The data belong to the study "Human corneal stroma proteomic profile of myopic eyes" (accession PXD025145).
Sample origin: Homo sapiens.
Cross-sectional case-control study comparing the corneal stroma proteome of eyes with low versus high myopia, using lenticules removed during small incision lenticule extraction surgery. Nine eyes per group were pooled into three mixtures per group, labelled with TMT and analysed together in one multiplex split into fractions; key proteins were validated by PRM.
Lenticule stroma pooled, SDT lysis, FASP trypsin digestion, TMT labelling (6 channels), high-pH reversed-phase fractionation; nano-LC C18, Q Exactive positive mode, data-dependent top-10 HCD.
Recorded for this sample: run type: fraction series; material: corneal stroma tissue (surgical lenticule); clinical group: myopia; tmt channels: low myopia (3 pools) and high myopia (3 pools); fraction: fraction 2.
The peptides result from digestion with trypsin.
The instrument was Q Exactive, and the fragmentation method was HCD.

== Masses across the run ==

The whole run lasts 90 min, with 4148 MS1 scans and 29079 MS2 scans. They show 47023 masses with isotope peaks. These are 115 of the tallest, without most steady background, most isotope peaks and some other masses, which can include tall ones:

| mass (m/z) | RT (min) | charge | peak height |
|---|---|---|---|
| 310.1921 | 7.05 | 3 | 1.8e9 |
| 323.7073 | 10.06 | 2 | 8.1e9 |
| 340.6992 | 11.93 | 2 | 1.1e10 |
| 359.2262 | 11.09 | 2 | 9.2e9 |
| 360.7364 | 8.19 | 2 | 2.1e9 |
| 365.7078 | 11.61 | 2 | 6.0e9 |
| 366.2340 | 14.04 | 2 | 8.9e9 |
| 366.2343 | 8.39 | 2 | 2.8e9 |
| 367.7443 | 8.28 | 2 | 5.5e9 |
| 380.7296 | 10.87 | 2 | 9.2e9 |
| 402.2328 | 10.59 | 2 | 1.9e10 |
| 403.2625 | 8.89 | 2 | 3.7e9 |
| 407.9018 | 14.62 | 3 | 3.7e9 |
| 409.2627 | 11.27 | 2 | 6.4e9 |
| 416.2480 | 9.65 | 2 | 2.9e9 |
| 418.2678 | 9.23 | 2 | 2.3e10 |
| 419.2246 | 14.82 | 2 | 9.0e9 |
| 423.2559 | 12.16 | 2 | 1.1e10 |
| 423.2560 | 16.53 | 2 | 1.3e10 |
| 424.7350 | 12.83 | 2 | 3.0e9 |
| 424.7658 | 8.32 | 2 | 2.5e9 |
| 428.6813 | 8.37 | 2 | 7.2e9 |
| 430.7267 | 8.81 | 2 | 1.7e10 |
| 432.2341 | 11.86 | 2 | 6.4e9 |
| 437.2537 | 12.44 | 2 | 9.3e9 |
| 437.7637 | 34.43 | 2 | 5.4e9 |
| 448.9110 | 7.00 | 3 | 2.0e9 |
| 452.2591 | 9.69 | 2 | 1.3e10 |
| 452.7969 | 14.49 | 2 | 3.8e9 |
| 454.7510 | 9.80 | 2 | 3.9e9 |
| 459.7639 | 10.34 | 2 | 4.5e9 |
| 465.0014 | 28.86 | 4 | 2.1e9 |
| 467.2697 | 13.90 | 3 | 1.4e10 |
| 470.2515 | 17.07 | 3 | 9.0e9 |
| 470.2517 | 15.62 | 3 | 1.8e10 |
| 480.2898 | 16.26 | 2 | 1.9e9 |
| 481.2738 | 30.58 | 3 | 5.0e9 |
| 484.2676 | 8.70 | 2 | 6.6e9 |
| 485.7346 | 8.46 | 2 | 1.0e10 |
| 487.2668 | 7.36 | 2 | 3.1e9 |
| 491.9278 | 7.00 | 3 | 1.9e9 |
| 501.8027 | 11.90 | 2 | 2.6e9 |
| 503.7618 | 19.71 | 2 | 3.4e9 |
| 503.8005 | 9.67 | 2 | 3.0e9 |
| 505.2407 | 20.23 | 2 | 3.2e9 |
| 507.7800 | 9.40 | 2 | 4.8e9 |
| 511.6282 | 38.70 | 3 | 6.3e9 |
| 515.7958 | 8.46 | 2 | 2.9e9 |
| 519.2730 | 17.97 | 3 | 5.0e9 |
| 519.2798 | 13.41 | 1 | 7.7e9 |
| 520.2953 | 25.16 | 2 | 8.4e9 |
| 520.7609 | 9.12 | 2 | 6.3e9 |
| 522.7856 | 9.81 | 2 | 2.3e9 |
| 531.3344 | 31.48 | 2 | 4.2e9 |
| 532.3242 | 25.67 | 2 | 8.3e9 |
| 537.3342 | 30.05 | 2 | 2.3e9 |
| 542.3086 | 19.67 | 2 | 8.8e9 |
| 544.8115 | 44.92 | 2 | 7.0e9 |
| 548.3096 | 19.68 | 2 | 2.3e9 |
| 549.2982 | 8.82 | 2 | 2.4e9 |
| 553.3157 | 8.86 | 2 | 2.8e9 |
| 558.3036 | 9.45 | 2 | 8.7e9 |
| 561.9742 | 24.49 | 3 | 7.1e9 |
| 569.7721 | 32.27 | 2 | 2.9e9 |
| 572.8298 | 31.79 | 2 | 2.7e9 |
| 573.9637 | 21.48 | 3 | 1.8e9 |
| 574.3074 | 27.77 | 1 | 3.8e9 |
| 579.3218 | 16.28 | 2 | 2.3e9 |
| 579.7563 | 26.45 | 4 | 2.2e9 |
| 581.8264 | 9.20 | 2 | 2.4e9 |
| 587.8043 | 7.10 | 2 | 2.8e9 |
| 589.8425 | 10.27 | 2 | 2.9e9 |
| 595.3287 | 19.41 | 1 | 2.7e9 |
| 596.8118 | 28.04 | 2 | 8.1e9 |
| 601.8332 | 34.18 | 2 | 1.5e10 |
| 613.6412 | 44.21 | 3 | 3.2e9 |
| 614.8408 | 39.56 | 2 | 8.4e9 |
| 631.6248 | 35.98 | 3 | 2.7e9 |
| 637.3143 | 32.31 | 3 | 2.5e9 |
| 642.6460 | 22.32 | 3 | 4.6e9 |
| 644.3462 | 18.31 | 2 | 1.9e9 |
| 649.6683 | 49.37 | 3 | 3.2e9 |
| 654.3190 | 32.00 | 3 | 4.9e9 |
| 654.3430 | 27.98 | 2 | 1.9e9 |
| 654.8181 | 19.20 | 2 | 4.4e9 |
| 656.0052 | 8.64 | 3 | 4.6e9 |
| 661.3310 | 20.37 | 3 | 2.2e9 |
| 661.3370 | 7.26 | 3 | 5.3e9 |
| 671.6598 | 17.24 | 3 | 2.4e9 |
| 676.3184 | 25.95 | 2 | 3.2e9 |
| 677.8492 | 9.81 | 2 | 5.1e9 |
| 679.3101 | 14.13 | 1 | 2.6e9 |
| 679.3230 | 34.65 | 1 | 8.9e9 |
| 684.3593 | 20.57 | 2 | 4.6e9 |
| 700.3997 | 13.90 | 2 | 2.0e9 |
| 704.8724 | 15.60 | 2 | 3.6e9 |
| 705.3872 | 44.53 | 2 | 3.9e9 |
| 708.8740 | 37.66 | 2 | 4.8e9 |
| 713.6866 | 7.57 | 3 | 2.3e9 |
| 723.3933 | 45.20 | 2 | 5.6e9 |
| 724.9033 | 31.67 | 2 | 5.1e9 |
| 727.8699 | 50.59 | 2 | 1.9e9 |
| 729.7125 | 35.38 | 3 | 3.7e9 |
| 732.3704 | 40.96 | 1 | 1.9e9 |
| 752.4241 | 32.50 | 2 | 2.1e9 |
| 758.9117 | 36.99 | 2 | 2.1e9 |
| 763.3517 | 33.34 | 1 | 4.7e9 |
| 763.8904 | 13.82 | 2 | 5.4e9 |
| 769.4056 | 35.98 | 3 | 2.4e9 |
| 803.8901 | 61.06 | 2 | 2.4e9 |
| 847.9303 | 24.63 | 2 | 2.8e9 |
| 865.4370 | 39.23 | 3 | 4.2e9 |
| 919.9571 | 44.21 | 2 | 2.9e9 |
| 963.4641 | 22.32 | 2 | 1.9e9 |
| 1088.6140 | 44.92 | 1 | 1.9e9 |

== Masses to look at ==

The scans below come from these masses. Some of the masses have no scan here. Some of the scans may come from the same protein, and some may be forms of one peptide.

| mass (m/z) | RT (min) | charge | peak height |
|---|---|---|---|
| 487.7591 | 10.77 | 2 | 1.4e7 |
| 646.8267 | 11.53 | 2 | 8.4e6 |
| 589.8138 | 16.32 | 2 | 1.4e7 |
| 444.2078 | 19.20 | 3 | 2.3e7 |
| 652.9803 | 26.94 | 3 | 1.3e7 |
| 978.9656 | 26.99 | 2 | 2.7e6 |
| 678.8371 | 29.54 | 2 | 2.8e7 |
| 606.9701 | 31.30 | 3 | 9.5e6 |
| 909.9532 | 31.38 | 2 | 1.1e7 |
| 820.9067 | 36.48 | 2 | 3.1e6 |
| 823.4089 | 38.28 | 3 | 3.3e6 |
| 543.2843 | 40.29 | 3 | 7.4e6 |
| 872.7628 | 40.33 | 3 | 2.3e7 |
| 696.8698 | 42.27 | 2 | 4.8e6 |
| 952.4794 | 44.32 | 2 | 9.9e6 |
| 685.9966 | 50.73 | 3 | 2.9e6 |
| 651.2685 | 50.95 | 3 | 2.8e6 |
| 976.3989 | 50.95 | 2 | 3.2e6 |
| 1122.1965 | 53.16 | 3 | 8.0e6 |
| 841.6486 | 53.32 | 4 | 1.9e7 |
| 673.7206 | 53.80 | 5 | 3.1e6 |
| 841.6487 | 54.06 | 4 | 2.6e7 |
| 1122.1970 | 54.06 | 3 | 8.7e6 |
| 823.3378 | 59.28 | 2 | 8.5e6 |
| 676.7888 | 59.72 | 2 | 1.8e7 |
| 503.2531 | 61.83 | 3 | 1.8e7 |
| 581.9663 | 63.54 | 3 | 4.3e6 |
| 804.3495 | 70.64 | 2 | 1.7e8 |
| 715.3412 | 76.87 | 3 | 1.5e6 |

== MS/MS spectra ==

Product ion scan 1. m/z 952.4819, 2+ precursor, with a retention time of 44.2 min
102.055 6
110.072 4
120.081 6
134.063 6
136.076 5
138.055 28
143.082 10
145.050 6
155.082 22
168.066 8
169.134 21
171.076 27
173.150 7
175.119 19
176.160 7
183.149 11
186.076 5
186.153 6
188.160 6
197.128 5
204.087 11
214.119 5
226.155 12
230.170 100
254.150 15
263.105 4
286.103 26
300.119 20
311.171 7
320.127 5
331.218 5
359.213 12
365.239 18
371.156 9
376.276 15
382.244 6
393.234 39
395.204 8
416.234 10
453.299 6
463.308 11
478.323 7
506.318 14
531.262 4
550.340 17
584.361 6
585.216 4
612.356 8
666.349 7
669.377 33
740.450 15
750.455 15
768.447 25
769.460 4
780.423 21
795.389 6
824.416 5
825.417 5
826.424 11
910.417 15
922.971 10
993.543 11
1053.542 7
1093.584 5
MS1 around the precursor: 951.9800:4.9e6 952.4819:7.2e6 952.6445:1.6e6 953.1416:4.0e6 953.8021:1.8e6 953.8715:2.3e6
Interpretation: unknown

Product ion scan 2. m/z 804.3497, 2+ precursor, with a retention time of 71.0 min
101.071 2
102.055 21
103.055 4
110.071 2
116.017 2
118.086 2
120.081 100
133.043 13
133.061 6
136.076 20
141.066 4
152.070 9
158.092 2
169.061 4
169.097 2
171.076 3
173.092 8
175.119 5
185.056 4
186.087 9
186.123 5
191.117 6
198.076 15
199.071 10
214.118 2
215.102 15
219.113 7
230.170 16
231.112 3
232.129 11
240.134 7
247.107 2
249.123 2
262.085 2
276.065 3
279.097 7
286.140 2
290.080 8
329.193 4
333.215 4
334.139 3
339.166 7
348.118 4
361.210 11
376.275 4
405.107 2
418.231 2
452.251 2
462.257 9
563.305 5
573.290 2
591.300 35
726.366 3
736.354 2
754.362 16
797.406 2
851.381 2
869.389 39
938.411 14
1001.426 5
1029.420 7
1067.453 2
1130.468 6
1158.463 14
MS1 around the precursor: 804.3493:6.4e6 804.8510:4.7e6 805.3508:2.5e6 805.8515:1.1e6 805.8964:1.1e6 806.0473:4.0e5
Interpretation: (+229.16)-MTEYDC(+57.02)EFANV - confident, 99%
Source protein: Dermatopontin (DPT, Q07507)
Assigned peaks: Imm-E (102.055), y1 (118.086), Imm-F (120.081), Imm-C(cam) (133.043), Imm-Y (136.076), int. AN-CO (158.092), int. AN (186.087), int. FA-CO (191.117), y2-H2O (214.118), y2-NH3 (215.102), int. FA (219.113), tag ion (230.170), y2 (232.129), int. C(+57.02)E-CO (262.085), int. DC(+57.02) (276.065), int. YD (279.097), y3-NH3 (286.140), int. C(+57.02)E (290.080), a1 (333.215), b1 (361.210), int. DC(+57.02)E (405.107), b2 (462.257), a3 (563.305), b3-H2O (573.290), b3 (591.300), a4 (726.366), b4-H2O (736.354), b4 (754.362), b5-H2O (851.381), b5 (869.389), a6 (1001.426), b6 (1029.420), a7 (1130.468), b7 (1158.463)

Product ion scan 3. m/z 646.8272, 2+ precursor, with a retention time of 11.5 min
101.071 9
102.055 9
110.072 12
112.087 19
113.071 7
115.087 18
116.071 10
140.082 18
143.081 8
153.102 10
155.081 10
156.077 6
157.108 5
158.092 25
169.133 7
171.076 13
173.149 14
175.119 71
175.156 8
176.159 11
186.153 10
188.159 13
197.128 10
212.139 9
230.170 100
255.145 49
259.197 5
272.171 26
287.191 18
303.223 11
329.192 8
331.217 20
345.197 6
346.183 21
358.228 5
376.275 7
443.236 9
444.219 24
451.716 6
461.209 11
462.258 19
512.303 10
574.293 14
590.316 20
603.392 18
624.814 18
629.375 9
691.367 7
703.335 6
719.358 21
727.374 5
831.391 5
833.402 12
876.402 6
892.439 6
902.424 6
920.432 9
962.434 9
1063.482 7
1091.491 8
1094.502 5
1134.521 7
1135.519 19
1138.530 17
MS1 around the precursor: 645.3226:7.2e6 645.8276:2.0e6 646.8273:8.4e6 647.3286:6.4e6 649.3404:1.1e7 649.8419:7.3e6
Interpretation: (+229.16)-TMQENSTPR - confident, 99%
Source protein: Complement C1s subcomponent (C1S, P09871)
Assigned peaks: Imm-Q (101.071), Imm-E (102.055), Imm-R-NH3 (112.087), y1-H2O (157.108), y1-NH3 (158.092), y1 (175.119), tag ion (230.170), y2-NH3 (255.145), y2 (272.171), a1 (303.223), b1 (331.217), b2 (462.258), y5 (574.293), b3 (590.316), a4 (691.367), y6 (703.335), b4 (719.358), y7 (831.391), b5 (833.402), a6 (892.439), b6-H2O (902.424), b6 (920.432), y8 (962.434)

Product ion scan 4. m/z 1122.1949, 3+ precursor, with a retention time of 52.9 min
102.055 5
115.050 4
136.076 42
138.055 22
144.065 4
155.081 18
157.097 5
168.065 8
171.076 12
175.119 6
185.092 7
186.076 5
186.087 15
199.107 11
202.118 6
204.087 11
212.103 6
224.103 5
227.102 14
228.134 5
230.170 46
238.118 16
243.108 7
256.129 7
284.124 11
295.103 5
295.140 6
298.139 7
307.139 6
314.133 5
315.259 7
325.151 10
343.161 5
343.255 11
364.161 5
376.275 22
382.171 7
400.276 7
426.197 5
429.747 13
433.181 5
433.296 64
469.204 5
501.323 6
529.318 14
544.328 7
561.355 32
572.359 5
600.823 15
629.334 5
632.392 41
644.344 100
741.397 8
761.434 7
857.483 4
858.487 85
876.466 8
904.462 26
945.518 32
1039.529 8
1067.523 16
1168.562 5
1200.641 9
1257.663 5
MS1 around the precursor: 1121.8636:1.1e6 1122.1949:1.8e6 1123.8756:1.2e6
Interpretation: (+229.16)-LGEDPYYTEN(+0.98)GGGQGYSSGPGTSPEAQGK(+229.16) with an M+2 precursor - probable, 85%
Source protein: Hematopoietic progenitor cell antigen CD34 (CD34, P28906)
Assigned peaks: Imm-E (102.055), int. GG (115.050), Imm-Y (136.076), int. GP (155.081), int. SP-CO (157.097), int. SP (185.092), int. GQ (186.087), int. PE-CO (199.107), int. GPG (212.103), int. PE (227.102), tag ion (230.170), int. PGT-H2O (238.118), int. GGQ (243.108), int. PGT (256.129), int. PEA (298.139), int. SPE (314.133), a1 (315.259), int. PGTS (343.161), b1 (343.255), y1 (376.275), b2 (400.276), int. PEAQ (426.197), y6^2+ (429.747), y2 (433.296), a3 (501.323), b3 (529.318), y3-NH3 (544.328), y3 (561.355), y10^2+ (600.823), y11^2+ (629.334), y4 (632.392), b4 (644.344), b5 (741.397), y5 (761.434), y6 (858.487), a6 (876.466), b6 (904.462), y7 (945.518), a7 (1039.529), b7 (1067.523), b8 (1168.562), y10 (1200.641), y11 (1257.663)

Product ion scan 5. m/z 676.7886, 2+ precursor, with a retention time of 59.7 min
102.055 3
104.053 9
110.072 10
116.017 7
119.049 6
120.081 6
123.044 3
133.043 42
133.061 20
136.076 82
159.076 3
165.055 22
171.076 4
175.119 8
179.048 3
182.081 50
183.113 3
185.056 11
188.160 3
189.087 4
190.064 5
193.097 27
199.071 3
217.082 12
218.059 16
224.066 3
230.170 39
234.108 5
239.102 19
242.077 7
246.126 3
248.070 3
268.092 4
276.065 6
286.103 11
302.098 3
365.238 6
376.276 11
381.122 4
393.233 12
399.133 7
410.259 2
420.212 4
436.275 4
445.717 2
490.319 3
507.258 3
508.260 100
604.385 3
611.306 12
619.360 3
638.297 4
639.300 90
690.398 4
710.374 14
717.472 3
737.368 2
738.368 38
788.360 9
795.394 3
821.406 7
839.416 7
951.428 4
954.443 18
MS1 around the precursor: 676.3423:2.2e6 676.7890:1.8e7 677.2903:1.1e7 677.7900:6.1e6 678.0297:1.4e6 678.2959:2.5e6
Interpretation: (+229.16)-YDMVTDC(+57.02)GY - confident, 99%
Source protein: Olfactomedin-like protein 3 (OLFML3, Q9NRN5)
Assigned peaks: Imm-M (104.053), Imm-C(cam) (133.043), Imm-Y (136.076), y1 (182.081), int. TD-CO (189.087), int. C(+57.02)G-CO (190.064), int. TD-H2O (199.071), int. TD (217.082), int. C(+57.02)G (218.059), tag ion (230.170), y2 (239.102), int. DC(+57.02)-CO (248.070), int. DC(+57.02) (276.065), a1 (365.238), y3-H2O (381.122), b1 (393.233), y3 (399.133), b2 (508.260), a3 (611.306), b3 (639.300), a4 (710.374), b4 (738.368), b5-H2O (821.406), b5 (839.416), b6 (954.443)

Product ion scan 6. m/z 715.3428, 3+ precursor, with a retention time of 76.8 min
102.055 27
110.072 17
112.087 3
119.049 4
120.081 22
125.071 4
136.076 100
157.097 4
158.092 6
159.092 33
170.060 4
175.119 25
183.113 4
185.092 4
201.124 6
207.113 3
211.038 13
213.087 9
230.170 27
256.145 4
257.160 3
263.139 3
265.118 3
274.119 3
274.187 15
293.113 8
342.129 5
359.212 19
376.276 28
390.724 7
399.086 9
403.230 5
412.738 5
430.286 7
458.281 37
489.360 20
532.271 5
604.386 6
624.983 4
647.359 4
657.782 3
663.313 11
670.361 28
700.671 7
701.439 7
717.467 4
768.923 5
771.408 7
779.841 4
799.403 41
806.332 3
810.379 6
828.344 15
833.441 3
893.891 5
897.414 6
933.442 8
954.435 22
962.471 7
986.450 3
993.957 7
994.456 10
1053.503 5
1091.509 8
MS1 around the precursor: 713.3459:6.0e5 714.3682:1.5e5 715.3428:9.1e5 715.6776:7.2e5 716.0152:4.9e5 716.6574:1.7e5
Interpretation: (+229.16)-EVPDEYEVGSFMEEVR - confident, 99%
Source protein: Dickkopf-related protein 3 (DKK3, Q9UBP4)
Assigned peaks: Imm-E (102.055), Imm-R-NH3 (112.087), Imm-F (120.081), Imm-Y (136.076), int. VG (157.097), y1-NH3 (158.092), y1 (175.119), int. PD-CO (185.092), int. PD (213.087), tag ion (230.170), y2-NH3 (257.160), int. EY-CO (265.118), y2 (274.187), int. EY (293.113), int. PDE (342.129), b1 (359.212), y3 (403.230), a2 (430.286), b2 (458.281), y4 (532.271), y5 (663.313), b4 (670.361), a5 (771.408), b5 (799.403), y6 (810.379), y7 (897.414), y8 (954.435), b6 (962.471), y9 (1053.503), b7 (1091.509)

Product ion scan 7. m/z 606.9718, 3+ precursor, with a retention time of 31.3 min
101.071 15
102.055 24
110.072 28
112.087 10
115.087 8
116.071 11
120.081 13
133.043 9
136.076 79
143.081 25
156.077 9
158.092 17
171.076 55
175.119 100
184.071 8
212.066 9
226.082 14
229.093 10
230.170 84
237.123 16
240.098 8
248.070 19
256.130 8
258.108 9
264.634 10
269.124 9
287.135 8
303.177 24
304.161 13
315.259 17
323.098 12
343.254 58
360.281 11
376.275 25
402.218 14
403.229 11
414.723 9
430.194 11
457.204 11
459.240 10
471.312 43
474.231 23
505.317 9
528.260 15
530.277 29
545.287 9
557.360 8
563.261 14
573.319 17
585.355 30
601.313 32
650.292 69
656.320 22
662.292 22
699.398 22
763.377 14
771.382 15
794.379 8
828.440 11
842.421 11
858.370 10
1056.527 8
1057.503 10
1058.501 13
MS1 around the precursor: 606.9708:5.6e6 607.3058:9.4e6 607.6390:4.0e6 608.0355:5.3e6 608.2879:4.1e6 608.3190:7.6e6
Interpretation: (+229.16)-LQNNENNISC(+57.02)VER - confident, 99%
Source protein: Complement factor H-related protein 1 (CFHR1, Q03591) (or a close relative)
Assigned peaks: Imm-Q (101.071), Imm-E (102.055), Imm-R-NH3 (112.087), Imm-C(cam) (133.043), y1-NH3 (158.092), y1 (175.119), tag ion (230.170), y2-NH3 (287.135), y2 (304.161), a1 (315.259), b1 (343.254), y3 (403.229), b2 (471.312), a3 (557.360), y4 (563.261), b3 (585.355), y5 (650.292), b4 (699.398), y6 (763.377), b5 (828.440), b7 (1056.527)

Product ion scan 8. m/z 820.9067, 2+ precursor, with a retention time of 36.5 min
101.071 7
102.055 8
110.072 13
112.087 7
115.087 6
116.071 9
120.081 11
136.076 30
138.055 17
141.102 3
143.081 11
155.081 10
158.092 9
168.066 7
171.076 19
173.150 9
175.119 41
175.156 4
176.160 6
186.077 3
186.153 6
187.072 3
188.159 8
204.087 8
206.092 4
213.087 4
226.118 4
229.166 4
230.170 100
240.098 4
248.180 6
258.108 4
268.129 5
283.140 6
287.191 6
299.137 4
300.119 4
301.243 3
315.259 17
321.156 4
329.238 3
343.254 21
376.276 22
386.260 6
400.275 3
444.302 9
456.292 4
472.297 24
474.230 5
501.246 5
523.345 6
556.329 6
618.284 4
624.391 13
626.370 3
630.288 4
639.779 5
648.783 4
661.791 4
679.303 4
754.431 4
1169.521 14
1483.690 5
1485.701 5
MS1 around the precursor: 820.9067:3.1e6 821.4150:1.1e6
Interpretation: (+229.16)-LEPGQQEEYYR - confident, 99%
Source protein: Phosphatidylcholine-sterol acyltransferase (LCAT, P04180)
Assigned peaks: Imm-Q (101.071), Imm-E (102.055), Imm-R-NH3 (112.087), Imm-Y (136.076), y1-NH3 (158.092), y1 (175.119), tag ion (230.170), int. PGQ (283.140), a1 (315.259), y2-NH3 (321.156), b1 (343.254), a2 (444.302), b2 (472.297), y3 (501.246), b4 (626.370), y4 (630.288), b5 (754.431), y9 (1169.521)

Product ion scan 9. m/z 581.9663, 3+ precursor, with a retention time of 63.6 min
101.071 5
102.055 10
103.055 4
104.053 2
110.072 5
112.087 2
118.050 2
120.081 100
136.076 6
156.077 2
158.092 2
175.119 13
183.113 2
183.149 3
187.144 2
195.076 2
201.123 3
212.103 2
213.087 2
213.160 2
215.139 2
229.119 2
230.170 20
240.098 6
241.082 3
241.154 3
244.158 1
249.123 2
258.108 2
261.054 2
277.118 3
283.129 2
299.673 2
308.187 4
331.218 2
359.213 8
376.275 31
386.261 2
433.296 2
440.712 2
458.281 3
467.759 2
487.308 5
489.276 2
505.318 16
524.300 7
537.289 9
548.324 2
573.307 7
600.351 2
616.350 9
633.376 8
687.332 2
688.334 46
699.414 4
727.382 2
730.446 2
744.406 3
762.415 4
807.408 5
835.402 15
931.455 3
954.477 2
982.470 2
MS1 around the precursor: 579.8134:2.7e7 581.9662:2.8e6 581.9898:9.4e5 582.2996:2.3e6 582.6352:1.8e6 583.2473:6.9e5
Interpretation: (+229.16)-EVDDFFEQEK(+229.16) - confident, 99%
Source protein: Sorting nexin-5 (SNX5, Q9Y5X3)
Assigned peaks: Imm-Q (101.071), Imm-E (102.055), Imm-F (120.081), tag ion (230.170), int. EQ-H2O (240.098), y2-H2O^2+ (244.158), int. FE-CO (249.123), int. EQ (258.108), int. FE (277.118), y3-H2O^2+ (308.187), a1 (331.218), b1 (359.213), y1 (376.275), b2 (458.281), y2-H2O (487.308), y2 (505.318), b3 (573.307), y3-NH3 (616.350), y3 (633.376), b4 (688.334), y4-H2O (744.406), y4 (762.415), a5 (807.408), b5 (835.402), a6 (954.477), b6 (982.470)

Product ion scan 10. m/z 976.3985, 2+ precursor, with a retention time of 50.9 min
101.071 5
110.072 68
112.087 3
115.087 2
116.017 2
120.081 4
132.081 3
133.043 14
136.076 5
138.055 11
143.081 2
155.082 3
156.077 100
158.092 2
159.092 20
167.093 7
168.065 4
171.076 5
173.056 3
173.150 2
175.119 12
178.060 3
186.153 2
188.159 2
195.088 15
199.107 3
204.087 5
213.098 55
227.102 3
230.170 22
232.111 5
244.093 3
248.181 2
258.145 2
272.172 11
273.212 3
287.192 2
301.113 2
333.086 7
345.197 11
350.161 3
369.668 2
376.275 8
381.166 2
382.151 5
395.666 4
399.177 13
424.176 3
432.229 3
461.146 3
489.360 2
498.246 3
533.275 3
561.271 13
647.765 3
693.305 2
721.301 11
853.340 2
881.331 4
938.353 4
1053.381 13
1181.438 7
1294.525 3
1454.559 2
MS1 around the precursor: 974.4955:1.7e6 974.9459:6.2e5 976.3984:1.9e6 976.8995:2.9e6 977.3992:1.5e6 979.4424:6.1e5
Interpretation: (+229.16)-DSEC(+57.02)C(+57.02)GDQLC(+57.02)VWGH - confident, 99%
Source protein: Dickkopf-related protein 3 (DKK3, Q9UBP4)
Assigned peaks: Imm-Q (101.071), Imm-H (110.072), Imm-C(cam) (133.043), y1 (156.077), Imm-W (159.092), int. GD (173.056), y2-H2O (195.088), y2 (213.098), tag ion (230.170), int. DQ (244.093), int. GDQ (301.113), int. C(+57.02)GD (333.086), b1 (345.197), y3-H2O (381.166), y3 (399.177), b2 (432.229), int. C(+57.02)GDQ (461.146), y4 (498.246), a3 (533.275), b3 (561.271), a4 (693.305), b4 (721.301), a5 (853.340), b5 (881.331), b6 (938.353), b7 (1053.381), b8 (1181.438), b9 (1294.525), b10 (1454.559)

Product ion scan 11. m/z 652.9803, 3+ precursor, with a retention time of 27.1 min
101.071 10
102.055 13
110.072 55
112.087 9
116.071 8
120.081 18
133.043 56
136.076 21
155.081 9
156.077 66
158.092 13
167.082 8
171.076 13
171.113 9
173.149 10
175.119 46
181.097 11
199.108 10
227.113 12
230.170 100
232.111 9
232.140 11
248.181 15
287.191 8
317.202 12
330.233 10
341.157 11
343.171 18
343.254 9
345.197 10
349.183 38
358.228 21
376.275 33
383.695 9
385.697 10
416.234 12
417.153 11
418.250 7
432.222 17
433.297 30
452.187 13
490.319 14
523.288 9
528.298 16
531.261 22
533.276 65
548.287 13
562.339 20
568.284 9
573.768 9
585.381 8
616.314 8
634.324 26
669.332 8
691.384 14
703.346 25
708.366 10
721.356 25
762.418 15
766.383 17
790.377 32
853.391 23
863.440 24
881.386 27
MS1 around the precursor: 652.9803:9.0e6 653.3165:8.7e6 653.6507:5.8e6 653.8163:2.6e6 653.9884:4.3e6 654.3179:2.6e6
Interpretation: (+229.16)-STDTSC(+57.02)VNPPTVQNAH - confident, 99%
Source protein: Complement factor H-related protein 1 (CFHR1, Q03591)
Assigned peaks: Imm-Q (101.071), Imm-H (110.072), Imm-C(cam) (133.043), y1 (156.077), y2 (227.113), tag ion (230.170), b1 (317.202), y3 (341.157), y7^2+ (383.695), b2 (418.250), y8^2+ (432.222), y4-NH3 (452.187), int. PPTVQ (523.288), b3 (533.276), y5 (568.284), b4-H2O (616.314), b4 (634.324), y6 (669.332), b5-H2O (703.346), b5 (721.356), y7 (766.383), a6 (853.391), y8 (863.440), b6 (881.386)

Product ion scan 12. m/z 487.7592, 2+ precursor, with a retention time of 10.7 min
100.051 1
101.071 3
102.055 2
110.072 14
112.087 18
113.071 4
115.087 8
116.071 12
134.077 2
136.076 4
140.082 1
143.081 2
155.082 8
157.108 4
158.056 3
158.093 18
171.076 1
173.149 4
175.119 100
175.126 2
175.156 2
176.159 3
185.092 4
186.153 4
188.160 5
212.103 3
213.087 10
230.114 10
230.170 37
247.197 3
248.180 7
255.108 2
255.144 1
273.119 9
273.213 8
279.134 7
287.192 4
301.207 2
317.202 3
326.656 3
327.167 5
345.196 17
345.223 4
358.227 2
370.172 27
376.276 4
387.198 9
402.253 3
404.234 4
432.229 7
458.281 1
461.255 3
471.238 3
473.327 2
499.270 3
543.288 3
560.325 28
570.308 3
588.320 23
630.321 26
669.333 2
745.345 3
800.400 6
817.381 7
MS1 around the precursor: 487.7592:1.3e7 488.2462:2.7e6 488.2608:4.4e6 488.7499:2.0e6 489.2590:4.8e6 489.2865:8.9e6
Interpretation: (+229.16)-DSGVPDR - likely, 70%
Source protein: Immunoglobulin kappa variable 2D-30 (IGKV2D-30, A0A075B6S6) (or a close relative), if the peptide is right
Assigned peaks: Imm-R-NH3 (112.087), y1-H2O (157.108), y1-NH3 (158.093), y1 (175.119), int. PD-CO (185.092), int. PD (213.087), tag ion (230.170), y2-NH3 (273.119), a1 (317.202), b1 (345.196), y3-NH3 (370.172), y3 (387.198), a2 (404.234), b2 (432.229), a3 (461.255), b3-H2O (471.238), y5 (543.288), a4 (560.325), b4-H2O (570.308), b4 (588.320), y6 (630.321), b6 (800.400)

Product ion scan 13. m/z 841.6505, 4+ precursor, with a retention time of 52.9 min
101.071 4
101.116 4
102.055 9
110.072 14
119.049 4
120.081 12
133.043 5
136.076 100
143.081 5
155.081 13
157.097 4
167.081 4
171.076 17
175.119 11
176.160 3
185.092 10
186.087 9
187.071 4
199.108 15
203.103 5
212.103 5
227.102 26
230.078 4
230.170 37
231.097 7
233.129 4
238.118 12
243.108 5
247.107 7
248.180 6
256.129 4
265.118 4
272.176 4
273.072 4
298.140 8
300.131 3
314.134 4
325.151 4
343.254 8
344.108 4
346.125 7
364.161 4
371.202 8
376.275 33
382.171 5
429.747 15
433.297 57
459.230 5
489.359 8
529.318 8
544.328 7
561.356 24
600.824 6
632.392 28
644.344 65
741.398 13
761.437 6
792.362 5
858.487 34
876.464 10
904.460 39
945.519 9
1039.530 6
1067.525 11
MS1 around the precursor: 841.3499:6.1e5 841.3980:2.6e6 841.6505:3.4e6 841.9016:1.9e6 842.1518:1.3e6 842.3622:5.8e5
Interpretation: (+229.16)-LGEDPYYTEN(+0.98)GGGQGYSSGPGTSPEAQGK(+229.16) with an M+1 precursor - probable, 85%
Source protein: Hematopoietic progenitor cell antigen CD34 (CD34, P28906)
Assigned peaks: Imm-Q (101.071), Imm-E (102.055), Imm-Y (136.076), int. GP (155.081), int. SP-CO (157.097), int. SP-H2O (167.081), int. SP (185.092), int. GQ (186.087), int. GE (187.071), int. PE-CO (199.108), int. TE-CO (203.103), int. GPG (212.103), int. PE (227.102), int. N(+0.98)GG (230.078), tag ion (230.170), int. TE (231.097), int. PGT-H2O (238.118), int. GGQ (243.108), int. YT-H2O (247.107), int. PGT (256.129), int. YT (265.118), int. PEA (298.140), int. GGGQ (300.131), int. SPE (314.134), b1 (343.254), int. TEN(+0.98) (346.125), y1 (376.275), y6^2+ (429.747), y2 (433.297), b3 (529.318), y3-NH3 (544.328), y3 (561.356), y10^2+ (600.824), y4 (632.392), b4 (644.344), b5 (741.398), y5 (761.437), y6 (858.487), a6 (876.464), b6 (904.460), y7 (945.519), a7 (1039.530), b7 (1067.525)

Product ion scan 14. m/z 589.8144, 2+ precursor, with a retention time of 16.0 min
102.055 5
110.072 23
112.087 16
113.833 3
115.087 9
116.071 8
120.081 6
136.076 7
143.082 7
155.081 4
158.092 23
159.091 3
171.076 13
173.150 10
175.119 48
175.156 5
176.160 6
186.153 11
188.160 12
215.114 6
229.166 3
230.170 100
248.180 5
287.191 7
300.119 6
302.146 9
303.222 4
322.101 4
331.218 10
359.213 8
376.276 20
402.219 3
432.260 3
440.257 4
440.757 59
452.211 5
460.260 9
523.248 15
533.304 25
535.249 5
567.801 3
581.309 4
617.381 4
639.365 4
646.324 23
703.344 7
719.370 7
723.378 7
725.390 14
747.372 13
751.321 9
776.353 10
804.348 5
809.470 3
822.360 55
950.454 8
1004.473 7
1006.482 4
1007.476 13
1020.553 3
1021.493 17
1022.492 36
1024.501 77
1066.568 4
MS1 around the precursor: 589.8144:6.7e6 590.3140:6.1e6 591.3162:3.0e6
Interpretation: (+229.16)-TEADTISGR - confident, 99%
Source protein: Olfactomedin-like protein 3 (OLFML3, Q9NRN5)
Assigned peaks: Imm-E (102.055), Imm-R-NH3 (112.087), y1-NH3 (158.092), y1 (175.119), y2-NH3 (215.114), tag ion (230.170), y3-NH3 (302.146), a1 (303.222), b1 (331.218), y4 (432.260), b2 (460.260), y5 (533.304), b4 (646.324), y7 (719.370), b5 (747.372)

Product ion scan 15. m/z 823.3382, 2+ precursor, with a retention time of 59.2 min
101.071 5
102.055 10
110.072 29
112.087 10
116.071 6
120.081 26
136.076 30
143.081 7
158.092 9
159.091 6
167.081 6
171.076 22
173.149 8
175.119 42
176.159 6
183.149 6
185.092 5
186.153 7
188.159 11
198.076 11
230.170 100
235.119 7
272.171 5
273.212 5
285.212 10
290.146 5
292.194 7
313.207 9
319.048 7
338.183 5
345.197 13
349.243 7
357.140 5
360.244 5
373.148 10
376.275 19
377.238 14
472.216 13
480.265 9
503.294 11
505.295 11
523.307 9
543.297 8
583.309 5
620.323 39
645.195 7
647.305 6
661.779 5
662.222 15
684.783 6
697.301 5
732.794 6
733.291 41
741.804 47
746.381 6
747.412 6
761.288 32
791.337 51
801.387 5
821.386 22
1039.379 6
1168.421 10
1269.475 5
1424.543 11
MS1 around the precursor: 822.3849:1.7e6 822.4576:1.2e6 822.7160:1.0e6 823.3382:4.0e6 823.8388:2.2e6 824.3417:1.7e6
Interpretation: (+229.16)-M(+15.99)TEYDC(+57.02)EFANV, carrying a sodium ion in place of a proton (+21.982 Da) at an undetermined site - unlikely, 25%
Source protein: Dermatopontin (DPT, Q07507), if the peptide is right
Assigned peaks: Imm-E (102.055), Imm-F (120.081), Imm-Y (136.076), tag ion (230.170), b3-CH4SO (543.297), y6 (761.288), parent-CH4SO^2+ (791.337), b5-CH4SO (821.386), y8 (1039.379), y9 (1168.421), y10 (1269.475)

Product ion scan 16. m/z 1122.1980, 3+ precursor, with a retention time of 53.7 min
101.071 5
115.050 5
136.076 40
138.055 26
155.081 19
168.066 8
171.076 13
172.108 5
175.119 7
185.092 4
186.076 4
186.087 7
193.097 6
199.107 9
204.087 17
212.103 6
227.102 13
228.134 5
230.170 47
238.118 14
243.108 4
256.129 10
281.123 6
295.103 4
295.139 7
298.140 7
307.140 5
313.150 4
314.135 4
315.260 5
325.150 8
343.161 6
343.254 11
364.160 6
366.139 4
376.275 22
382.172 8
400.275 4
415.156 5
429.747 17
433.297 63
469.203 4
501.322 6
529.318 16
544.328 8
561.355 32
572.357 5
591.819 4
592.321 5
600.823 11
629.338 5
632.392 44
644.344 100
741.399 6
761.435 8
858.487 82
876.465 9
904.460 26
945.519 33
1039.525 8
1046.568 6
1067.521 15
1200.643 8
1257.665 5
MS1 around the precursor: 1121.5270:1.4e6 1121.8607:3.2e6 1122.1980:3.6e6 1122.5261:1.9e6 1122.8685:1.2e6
Interpretation: (+229.16)-LGEDPYYTEN(+0.98)GGGQGYSSGPGTSPEAQGK(+229.16) with an M+2 precursor - probable, 85%
Source protein: Hematopoietic progenitor cell antigen CD34 (CD34, P28906)
Assigned peaks: Imm-Q (101.071), int. GG (115.050), Imm-Y (136.076), int. GP (155.081), int. SP (185.092), int. GQ (186.087), int. PE-CO (199.107), int. GPG (212.103), int. PE (227.102), tag ion (230.170), int. PGT-H2O (238.118), int. GGQ (243.108), int. PGT (256.129), int. PEA (298.140), int. GPGT (313.150), int. SPE (314.135), a1 (315.260), int. PGTS (343.161), b1 (343.254), y1 (376.275), b2 (400.275), y6^2+ (429.747), y2 (433.297), a3 (501.322), b3 (529.318), y3-NH3 (544.328), y3 (561.355), y10-H2O^2+ (591.819), y10-H2O^2+ isotope (592.321), y10^2+ (600.823), y11^2+ (629.338), y4 (632.392), b4 (644.344), b5 (741.399), y5 (761.435), y6 (858.487), a6 (876.465), b6 (904.460), y7 (945.519), a7 (1039.525), y8 (1046.568), b7 (1067.521), y10 (1200.643), y11 (1257.665)

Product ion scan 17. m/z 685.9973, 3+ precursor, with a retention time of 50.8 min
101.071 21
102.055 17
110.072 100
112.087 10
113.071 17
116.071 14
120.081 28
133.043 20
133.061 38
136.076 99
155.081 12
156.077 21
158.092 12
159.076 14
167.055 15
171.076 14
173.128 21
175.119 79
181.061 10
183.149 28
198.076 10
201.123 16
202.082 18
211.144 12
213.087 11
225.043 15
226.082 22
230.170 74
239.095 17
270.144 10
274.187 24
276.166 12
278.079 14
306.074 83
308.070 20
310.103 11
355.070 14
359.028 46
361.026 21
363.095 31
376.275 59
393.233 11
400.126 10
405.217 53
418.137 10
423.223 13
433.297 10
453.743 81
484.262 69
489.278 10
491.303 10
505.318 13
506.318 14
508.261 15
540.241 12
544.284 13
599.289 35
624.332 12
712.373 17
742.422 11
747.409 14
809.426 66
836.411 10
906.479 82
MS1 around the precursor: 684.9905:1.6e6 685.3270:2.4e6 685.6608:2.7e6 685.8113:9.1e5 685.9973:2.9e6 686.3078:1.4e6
Interpretation: none found

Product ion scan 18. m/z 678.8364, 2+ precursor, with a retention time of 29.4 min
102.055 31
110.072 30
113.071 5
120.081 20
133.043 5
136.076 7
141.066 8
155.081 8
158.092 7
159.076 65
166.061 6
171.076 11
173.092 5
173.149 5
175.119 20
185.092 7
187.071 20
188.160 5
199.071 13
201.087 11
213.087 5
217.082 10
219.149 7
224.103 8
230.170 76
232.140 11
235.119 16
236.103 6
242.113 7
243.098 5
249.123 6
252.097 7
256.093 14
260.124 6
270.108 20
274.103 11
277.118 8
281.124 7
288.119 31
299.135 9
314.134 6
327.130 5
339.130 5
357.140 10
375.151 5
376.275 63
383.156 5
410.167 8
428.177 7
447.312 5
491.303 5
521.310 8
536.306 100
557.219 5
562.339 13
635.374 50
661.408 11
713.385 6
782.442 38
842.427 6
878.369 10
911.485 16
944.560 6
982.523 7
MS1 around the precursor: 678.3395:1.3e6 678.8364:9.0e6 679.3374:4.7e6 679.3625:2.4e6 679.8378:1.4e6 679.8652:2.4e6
Interpretation: TGESAEFVC(+57.02)K(+229.16) - confident, 99%
Source protein: Complement factor H-related protein 1 (CFHR1, Q03591)
Assigned peaks: Imm-E (102.055), Imm-F (120.081), Imm-C(cam) (133.043), b2-H2O (141.066), b2 (159.076), int. AE-CO (173.092), int. GE (187.071), int. ES-H2O (199.071), int. AE (201.087), int. ES (217.082), tag ion (230.170), int. EF-CO (249.123), int. GES-H2O (256.093), a3 (260.124), b3-H2O (270.108), int. GES (274.103), int. EF (277.118), b3 (288.119), b4-H2O (357.140), b4 (375.151), y1 (376.275), b5-H2O (428.177), y2 (536.306), b6-H2O (557.219), y3 (635.374), y4 (782.442), y5 (911.485), y6 (982.523)

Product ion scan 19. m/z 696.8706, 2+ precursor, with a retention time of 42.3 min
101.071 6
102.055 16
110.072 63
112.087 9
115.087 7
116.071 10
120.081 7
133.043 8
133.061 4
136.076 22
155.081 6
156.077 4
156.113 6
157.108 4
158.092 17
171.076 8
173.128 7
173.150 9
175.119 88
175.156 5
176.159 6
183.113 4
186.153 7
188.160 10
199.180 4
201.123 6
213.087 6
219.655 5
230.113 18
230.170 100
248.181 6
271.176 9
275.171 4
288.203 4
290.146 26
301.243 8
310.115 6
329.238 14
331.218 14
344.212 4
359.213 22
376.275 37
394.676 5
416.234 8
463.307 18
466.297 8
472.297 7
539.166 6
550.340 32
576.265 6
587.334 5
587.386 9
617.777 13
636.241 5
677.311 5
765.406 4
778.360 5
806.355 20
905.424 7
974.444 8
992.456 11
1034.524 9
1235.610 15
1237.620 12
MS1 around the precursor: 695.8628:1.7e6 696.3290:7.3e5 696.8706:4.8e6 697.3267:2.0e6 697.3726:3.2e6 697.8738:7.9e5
Interpretation: (+229.16)-EGC(+57.02)TEVSLLR - confident, 99%
Source protein: Heterogeneous nuclear ribonucleoprotein U-like protein 2 (HNRNPUL2, Q1KMD3)
Assigned peaks: Imm-E (102.055), Imm-R-NH3 (112.087), Imm-C(cam) (133.043), y1-H2O (157.108), y1-NH3 (158.092), y1 (175.119), tag ion (230.170), y2-NH3 (271.176), y2 (288.203), a1 (331.218), b1 (359.213), b2 (416.234), b3 (576.265), y5 (587.386), b4 (677.311), a5 (778.360), b5 (806.355), b6 (905.424), b7-H2O (974.444), b7 (992.456), y9 (1034.524)

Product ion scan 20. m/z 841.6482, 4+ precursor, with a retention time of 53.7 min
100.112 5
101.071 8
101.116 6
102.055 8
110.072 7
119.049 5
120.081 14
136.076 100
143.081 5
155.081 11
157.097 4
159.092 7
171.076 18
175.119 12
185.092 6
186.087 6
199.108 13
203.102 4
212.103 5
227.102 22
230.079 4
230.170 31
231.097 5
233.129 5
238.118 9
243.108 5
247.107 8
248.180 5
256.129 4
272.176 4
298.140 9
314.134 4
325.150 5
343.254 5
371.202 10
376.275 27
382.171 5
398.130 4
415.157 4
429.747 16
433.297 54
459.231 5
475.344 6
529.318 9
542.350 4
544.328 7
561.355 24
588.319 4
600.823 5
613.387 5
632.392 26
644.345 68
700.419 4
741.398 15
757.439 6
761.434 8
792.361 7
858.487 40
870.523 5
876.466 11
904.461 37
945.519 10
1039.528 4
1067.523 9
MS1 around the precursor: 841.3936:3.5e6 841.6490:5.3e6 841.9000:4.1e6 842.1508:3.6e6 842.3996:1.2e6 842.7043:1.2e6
Interpretation: (+229.16)-LGEDPYYTEN(+0.98)GGGQGYSSGPGTSPEAQGK(+229.16) with an M+1 precursor - probable, 90%
Source protein: Hematopoietic progenitor cell antigen CD34 (CD34, P28906)
Assigned peaks: Imm-Q (101.071), Imm-E (102.055), Imm-Y (136.076), int. GP (155.081), int. SP-CO (157.097), int. SP (185.092), int. GQ (186.087), int. PE-CO (199.108), int. TE-CO (203.102), int. GPG (212.103), int. PE (227.102), tag ion (230.170), int. TE (231.097), int. PGT-H2O (238.118), int. GGQ (243.108), int. PGT (256.129), int. PEA (298.140), int. SPE (314.134), b1 (343.254), y1 (376.275), y6^2+ (429.747), y2 (433.297), b3 (529.318), y3-NH3 (544.328), y3 (561.355), y10^2+ (600.823), y4 (632.392), b4 (644.345), b5 (741.398), y5 (761.434), y6 (858.487), a6 (876.466), b6 (904.461), y7 (945.519), a7 (1039.528), b7 (1067.523)

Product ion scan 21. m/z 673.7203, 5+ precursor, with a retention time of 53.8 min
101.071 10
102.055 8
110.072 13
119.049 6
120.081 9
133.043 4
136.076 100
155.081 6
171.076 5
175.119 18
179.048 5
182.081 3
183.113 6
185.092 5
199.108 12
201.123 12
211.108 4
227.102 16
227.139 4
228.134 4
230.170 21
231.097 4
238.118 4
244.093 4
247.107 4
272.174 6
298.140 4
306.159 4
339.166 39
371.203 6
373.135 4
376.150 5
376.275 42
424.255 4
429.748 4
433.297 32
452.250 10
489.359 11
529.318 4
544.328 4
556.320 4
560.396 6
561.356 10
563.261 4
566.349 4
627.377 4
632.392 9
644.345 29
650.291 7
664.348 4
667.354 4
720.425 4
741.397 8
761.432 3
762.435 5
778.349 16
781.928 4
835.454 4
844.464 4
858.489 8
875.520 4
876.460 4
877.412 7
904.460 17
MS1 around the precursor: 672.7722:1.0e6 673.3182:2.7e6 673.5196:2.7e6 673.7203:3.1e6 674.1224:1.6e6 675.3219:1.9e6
Interpretation: (+229.16)-LGEDPYYTEN(+0.98)GGGQGYSSGPGTSPEAQGK(+229.16) with an M+2 precursor - probable, 85%
Source protein: Hematopoietic progenitor cell antigen CD34 (CD34, P28906)
Assigned peaks: Imm-Q (101.071), Imm-E (102.055), Imm-Y (136.076), int. GP (155.081), int. SP (185.092), int. PE-CO (199.108), int. PE (227.102), tag ion (230.170), int. TE (231.097), int. PEA (298.140), int. DPY (376.150), y1 (376.275), y6^2+ (429.748), y2 (433.297), b3 (529.318), y3-NH3 (544.328), y3 (561.356), y4 (632.392), b4 (644.345), b5 (741.397), y5 (761.432), y5 isotope (762.435), y6 (858.489), a6 (876.460), b6 (904.460)

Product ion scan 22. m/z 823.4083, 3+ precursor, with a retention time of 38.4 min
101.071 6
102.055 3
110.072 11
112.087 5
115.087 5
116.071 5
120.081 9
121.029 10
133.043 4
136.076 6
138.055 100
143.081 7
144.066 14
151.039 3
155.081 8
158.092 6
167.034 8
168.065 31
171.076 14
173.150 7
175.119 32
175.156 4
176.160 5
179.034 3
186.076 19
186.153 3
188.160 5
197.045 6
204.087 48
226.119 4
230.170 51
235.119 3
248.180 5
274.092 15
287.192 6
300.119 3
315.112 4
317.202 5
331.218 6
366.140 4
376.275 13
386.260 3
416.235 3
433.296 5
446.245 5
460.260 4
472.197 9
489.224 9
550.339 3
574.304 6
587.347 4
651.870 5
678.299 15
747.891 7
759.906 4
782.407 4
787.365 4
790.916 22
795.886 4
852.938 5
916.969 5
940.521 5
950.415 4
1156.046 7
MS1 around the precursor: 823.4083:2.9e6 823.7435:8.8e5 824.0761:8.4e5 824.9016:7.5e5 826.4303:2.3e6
Interpretation: (+229.16)-SEQLK(+229.16)EESEGEQFPGC(+57.02)R - confident, 99%
Source protein: Spondin-1 (SPON1, Q9HCB6)
Assigned peaks: Imm-Q (101.071), Imm-E (102.055), Imm-R-NH3 (112.087), Imm-F (120.081), Imm-C(cam) (133.043), y1-NH3 (158.092), y1 (175.119), tag ion (230.170), b1 (317.202), b2 (446.245), y4-NH3 (472.197), y4 (489.224), b3 (574.304), b6^2+ (587.347), b7^2+ (651.870), b9^2+ (759.906), b11^2+ (852.938), b12^2+ (916.969), y8 (950.415)

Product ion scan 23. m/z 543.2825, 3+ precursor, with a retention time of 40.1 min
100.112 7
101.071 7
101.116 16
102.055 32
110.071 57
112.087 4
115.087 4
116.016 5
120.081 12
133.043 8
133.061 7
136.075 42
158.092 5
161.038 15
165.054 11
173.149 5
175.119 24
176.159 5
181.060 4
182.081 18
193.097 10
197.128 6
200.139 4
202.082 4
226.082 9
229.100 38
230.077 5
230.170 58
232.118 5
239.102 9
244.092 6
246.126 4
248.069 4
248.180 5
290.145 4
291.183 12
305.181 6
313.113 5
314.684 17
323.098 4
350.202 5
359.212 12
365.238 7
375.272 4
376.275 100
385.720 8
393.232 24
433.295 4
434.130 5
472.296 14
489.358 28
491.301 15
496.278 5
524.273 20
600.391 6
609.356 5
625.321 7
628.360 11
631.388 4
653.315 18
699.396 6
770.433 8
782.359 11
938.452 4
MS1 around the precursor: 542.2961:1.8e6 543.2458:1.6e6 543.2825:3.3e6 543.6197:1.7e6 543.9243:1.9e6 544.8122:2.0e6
Interpretation: (+229.16)-YMEENDQLK(+229.16) - likely, 70%
Source protein: B-cell receptor-associated protein 31 (BCAP31, P51572), if the peptide is right
Assigned peaks: Imm-Q (101.071), Imm-E (102.055), Imm-Y (136.075), tag ion (230.170), a1 (365.238), y1 (376.275), b1 (393.232), y2 (489.358), a2 (496.278), b2 (524.273), y3-NH3 (600.391), a3 (625.321), b3 (653.315), b4 (782.359)

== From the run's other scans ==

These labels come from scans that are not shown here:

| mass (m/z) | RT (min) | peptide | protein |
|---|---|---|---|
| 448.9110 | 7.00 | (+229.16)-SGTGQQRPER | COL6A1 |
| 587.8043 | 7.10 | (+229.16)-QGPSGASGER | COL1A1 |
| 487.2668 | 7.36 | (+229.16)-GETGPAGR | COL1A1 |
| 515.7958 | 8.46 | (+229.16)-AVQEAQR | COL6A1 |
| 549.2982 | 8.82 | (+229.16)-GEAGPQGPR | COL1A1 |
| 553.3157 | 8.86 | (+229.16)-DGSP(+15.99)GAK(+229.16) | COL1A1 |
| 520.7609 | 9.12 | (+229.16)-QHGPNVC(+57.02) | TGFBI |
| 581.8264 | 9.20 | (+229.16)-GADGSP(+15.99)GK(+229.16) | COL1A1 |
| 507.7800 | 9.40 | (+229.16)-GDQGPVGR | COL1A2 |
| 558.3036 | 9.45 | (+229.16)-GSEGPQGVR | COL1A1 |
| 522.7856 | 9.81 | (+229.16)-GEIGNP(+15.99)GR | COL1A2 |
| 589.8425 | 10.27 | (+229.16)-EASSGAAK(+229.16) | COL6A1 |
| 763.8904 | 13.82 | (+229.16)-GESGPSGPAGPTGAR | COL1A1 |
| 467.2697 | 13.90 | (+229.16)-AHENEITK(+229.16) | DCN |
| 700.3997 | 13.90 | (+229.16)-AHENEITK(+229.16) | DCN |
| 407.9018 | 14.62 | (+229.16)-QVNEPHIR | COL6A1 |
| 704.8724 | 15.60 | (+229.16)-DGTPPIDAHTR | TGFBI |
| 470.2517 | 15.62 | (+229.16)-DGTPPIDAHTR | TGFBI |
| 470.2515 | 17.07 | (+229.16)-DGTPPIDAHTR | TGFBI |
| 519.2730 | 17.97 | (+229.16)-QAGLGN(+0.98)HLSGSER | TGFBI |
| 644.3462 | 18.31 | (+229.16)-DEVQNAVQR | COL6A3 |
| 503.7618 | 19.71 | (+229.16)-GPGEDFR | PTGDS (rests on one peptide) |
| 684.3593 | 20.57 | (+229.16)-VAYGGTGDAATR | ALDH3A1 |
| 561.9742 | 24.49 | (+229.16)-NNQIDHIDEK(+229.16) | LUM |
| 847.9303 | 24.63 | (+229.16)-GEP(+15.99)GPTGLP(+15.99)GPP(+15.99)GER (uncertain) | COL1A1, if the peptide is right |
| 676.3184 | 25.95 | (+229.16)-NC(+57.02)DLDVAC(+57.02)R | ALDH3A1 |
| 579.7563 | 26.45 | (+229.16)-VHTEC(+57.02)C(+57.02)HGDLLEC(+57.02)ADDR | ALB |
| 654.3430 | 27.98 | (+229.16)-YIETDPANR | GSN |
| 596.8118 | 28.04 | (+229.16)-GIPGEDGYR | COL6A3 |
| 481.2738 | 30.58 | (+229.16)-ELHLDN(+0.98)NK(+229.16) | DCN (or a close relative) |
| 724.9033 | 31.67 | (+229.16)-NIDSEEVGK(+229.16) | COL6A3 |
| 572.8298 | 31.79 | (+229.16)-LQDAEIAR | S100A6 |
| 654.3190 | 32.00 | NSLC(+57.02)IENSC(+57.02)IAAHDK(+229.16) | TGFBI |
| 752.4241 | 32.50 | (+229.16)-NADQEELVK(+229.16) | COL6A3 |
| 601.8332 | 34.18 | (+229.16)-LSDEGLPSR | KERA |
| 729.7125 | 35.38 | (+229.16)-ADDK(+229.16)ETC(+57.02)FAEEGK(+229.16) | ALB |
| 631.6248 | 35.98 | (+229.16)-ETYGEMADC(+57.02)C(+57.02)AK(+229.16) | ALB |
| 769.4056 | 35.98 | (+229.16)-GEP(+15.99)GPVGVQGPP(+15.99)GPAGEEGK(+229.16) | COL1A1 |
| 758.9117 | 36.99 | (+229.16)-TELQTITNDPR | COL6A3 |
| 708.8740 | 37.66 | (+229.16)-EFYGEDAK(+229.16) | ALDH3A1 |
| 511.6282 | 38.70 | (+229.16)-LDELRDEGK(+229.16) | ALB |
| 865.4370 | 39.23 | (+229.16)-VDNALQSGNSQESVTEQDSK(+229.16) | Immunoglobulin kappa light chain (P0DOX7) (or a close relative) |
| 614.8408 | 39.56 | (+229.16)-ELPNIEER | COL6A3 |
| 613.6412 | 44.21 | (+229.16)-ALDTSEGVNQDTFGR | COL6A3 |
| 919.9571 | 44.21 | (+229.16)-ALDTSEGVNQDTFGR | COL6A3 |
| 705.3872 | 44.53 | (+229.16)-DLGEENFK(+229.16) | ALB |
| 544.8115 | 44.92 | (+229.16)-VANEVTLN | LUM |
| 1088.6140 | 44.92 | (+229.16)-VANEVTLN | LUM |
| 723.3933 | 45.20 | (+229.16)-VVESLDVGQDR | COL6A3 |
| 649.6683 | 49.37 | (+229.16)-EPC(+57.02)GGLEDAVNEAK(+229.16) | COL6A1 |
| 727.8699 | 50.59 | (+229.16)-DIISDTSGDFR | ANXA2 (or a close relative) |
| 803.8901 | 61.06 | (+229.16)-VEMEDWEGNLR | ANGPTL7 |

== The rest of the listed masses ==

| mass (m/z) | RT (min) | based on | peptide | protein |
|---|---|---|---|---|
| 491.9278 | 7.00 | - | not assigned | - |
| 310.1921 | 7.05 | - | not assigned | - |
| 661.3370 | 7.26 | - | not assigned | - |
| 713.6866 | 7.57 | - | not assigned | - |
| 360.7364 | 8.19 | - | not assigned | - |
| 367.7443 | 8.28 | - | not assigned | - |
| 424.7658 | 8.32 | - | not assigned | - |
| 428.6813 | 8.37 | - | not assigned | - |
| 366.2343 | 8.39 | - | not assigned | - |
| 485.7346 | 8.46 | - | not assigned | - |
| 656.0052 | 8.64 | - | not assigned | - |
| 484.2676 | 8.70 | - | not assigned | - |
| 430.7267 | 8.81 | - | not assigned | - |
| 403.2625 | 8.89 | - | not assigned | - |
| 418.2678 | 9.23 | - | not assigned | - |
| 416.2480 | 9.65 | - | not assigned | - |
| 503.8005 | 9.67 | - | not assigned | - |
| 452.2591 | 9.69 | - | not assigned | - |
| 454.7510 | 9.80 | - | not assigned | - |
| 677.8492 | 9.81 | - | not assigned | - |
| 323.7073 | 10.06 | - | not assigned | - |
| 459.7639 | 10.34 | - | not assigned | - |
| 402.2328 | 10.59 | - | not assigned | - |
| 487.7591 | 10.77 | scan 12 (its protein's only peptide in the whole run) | (+229.16)-DSGVPDR (uncertain) | IGKV2D-30 (or a close relative), if the peptide is right (rests on one peptide) |
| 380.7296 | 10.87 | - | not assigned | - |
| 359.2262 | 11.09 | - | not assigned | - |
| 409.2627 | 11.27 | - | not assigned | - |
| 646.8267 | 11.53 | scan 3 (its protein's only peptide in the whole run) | (+229.16)-TMQENSTPR | C1S (rests on one peptide) |
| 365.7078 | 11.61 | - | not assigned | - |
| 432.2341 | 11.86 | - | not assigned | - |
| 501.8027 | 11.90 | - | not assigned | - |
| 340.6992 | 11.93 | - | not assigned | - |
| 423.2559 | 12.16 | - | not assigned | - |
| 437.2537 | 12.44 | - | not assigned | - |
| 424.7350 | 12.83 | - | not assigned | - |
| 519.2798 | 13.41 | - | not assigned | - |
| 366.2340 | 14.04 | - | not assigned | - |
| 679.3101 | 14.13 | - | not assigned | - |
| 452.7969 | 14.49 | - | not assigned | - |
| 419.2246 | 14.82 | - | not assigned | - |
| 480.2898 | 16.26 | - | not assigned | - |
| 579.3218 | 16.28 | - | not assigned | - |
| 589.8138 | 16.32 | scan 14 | (+229.16)-TEADTISGR | OLFML3 |
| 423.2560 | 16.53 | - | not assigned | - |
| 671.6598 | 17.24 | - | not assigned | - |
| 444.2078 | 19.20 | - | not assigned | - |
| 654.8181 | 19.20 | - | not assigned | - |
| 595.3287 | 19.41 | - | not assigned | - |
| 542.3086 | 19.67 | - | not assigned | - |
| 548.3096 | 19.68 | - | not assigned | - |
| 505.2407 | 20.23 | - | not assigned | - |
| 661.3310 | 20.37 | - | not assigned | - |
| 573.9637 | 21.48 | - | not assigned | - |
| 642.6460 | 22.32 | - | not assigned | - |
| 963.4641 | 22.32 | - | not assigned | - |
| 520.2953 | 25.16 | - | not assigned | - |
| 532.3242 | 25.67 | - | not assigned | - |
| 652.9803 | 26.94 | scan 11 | (+229.16)-STDTSC(+57.02)VNPPTVQNAH | CFHR1 |
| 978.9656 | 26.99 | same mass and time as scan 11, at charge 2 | (+229.16)-STDTSC(+57.02)VNPPTVQNAH | CFHR1 |
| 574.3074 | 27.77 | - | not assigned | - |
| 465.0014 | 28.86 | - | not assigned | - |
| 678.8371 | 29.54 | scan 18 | TGESAEFVC(+57.02)K(+229.16) | CFHR1 |
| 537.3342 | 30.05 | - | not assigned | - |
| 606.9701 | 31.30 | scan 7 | (+229.16)-LQNNENNISC(+57.02)VER | CFHR1 (or a close relative) |
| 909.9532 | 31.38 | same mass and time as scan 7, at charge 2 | (+229.16)-LQNNENNISC(+57.02)VER | CFHR1 (or a close relative) |
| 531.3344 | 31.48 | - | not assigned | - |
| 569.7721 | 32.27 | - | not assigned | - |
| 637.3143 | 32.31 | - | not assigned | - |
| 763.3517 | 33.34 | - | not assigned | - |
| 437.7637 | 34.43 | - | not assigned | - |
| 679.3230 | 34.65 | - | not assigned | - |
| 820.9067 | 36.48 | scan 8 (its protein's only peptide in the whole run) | (+229.16)-LEPGQQEEYYR | LCAT (rests on one peptide) |
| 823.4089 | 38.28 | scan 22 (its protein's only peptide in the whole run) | (+229.16)-SEQLK(+229.16)EESEGEQFPGC(+57.02)R | SPON1 (rests on one peptide) |
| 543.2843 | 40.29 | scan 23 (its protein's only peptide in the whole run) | (+229.16)-YMEENDQLK(+229.16) (uncertain) | BCAP31, if the peptide is right (rests on one peptide) |
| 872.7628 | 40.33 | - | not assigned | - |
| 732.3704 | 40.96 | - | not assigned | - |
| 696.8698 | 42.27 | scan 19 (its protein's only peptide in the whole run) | (+229.16)-EGC(+57.02)TEVSLLR | HNRNPUL2 (rests on one peptide) |
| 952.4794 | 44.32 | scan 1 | not assigned | - |
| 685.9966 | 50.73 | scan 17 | not assigned | - |
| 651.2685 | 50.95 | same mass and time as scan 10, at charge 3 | (+229.16)-DSEC(+57.02)C(+57.02)GDQLC(+57.02)VWGH | DKK3 |
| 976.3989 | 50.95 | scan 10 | (+229.16)-DSEC(+57.02)C(+57.02)GDQLC(+57.02)VWGH | DKK3 |
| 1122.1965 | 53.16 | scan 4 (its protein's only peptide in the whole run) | (+229.16)-LGEDPYYTEN(+0.98)GGGQGYSSGPGTSPEAQGK(+229.16) with an M+2 precursor | CD34 (rests on one peptide) |
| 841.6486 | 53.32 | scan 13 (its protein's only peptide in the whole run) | (+229.16)-LGEDPYYTEN(+0.98)GGGQGYSSGPGTSPEAQGK(+229.16) with an M+1 precursor | CD34 (rests on one peptide) |
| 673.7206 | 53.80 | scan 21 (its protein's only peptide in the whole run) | (+229.16)-LGEDPYYTEN(+0.98)GGGQGYSSGPGTSPEAQGK(+229.16) with an M+2 precursor | CD34 (rests on one peptide) |
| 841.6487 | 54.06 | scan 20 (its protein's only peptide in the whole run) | (+229.16)-LGEDPYYTEN(+0.98)GGGQGYSSGPGTSPEAQGK(+229.16) with an M+1 precursor | CD34 (rests on one peptide) |
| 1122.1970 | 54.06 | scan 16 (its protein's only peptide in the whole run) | (+229.16)-LGEDPYYTEN(+0.98)GGGQGYSSGPGTSPEAQGK(+229.16) with an M+2 precursor | CD34 (rests on one peptide) |
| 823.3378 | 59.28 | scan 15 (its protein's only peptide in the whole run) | (+229.16)-M(+15.99)TEYDC(+57.02)EFANV and a sodium ion in place of a proton (+21.982 Da), position not fixed by the fragments (only a guess) | DPT, if the peptide is right (rests on one peptide) |
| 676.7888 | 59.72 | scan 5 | (+229.16)-YDMVTDC(+57.02)GY | OLFML3 |
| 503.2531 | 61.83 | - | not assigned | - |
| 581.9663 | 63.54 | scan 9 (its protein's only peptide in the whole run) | (+229.16)-EVDDFFEQEK(+229.16) | SNX5 (rests on one peptide) |
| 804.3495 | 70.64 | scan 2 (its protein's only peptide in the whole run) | (+229.16)-MTEYDC(+57.02)EFANV | DPT (rests on one peptide) |
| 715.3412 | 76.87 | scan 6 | (+229.16)-EVPDEYEVGSFMEEVR | DKK3 |

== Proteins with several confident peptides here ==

- Scans 5 and 14: 2 peptides of Olfactomedin-like protein 3 (OLFML3, Q9NRN5). These scans cover residues 78-86 and 129-137 of its 406 residues.
- Scans 6 and 10: 2 peptides of Dickkopf-related protein 3 (DKK3, Q9UBP4). These scans cover residues 181-194 and 303-318 of its 350 residues.
- Scans 7, 11 and 18: 3 peptides of Complement factor H-related protein 1 (CFHR1, Q03591). These scans cover residues 120-132, 142-157 and 292-301 of its 330 residues. 1 of the peptides could also come from a close relative.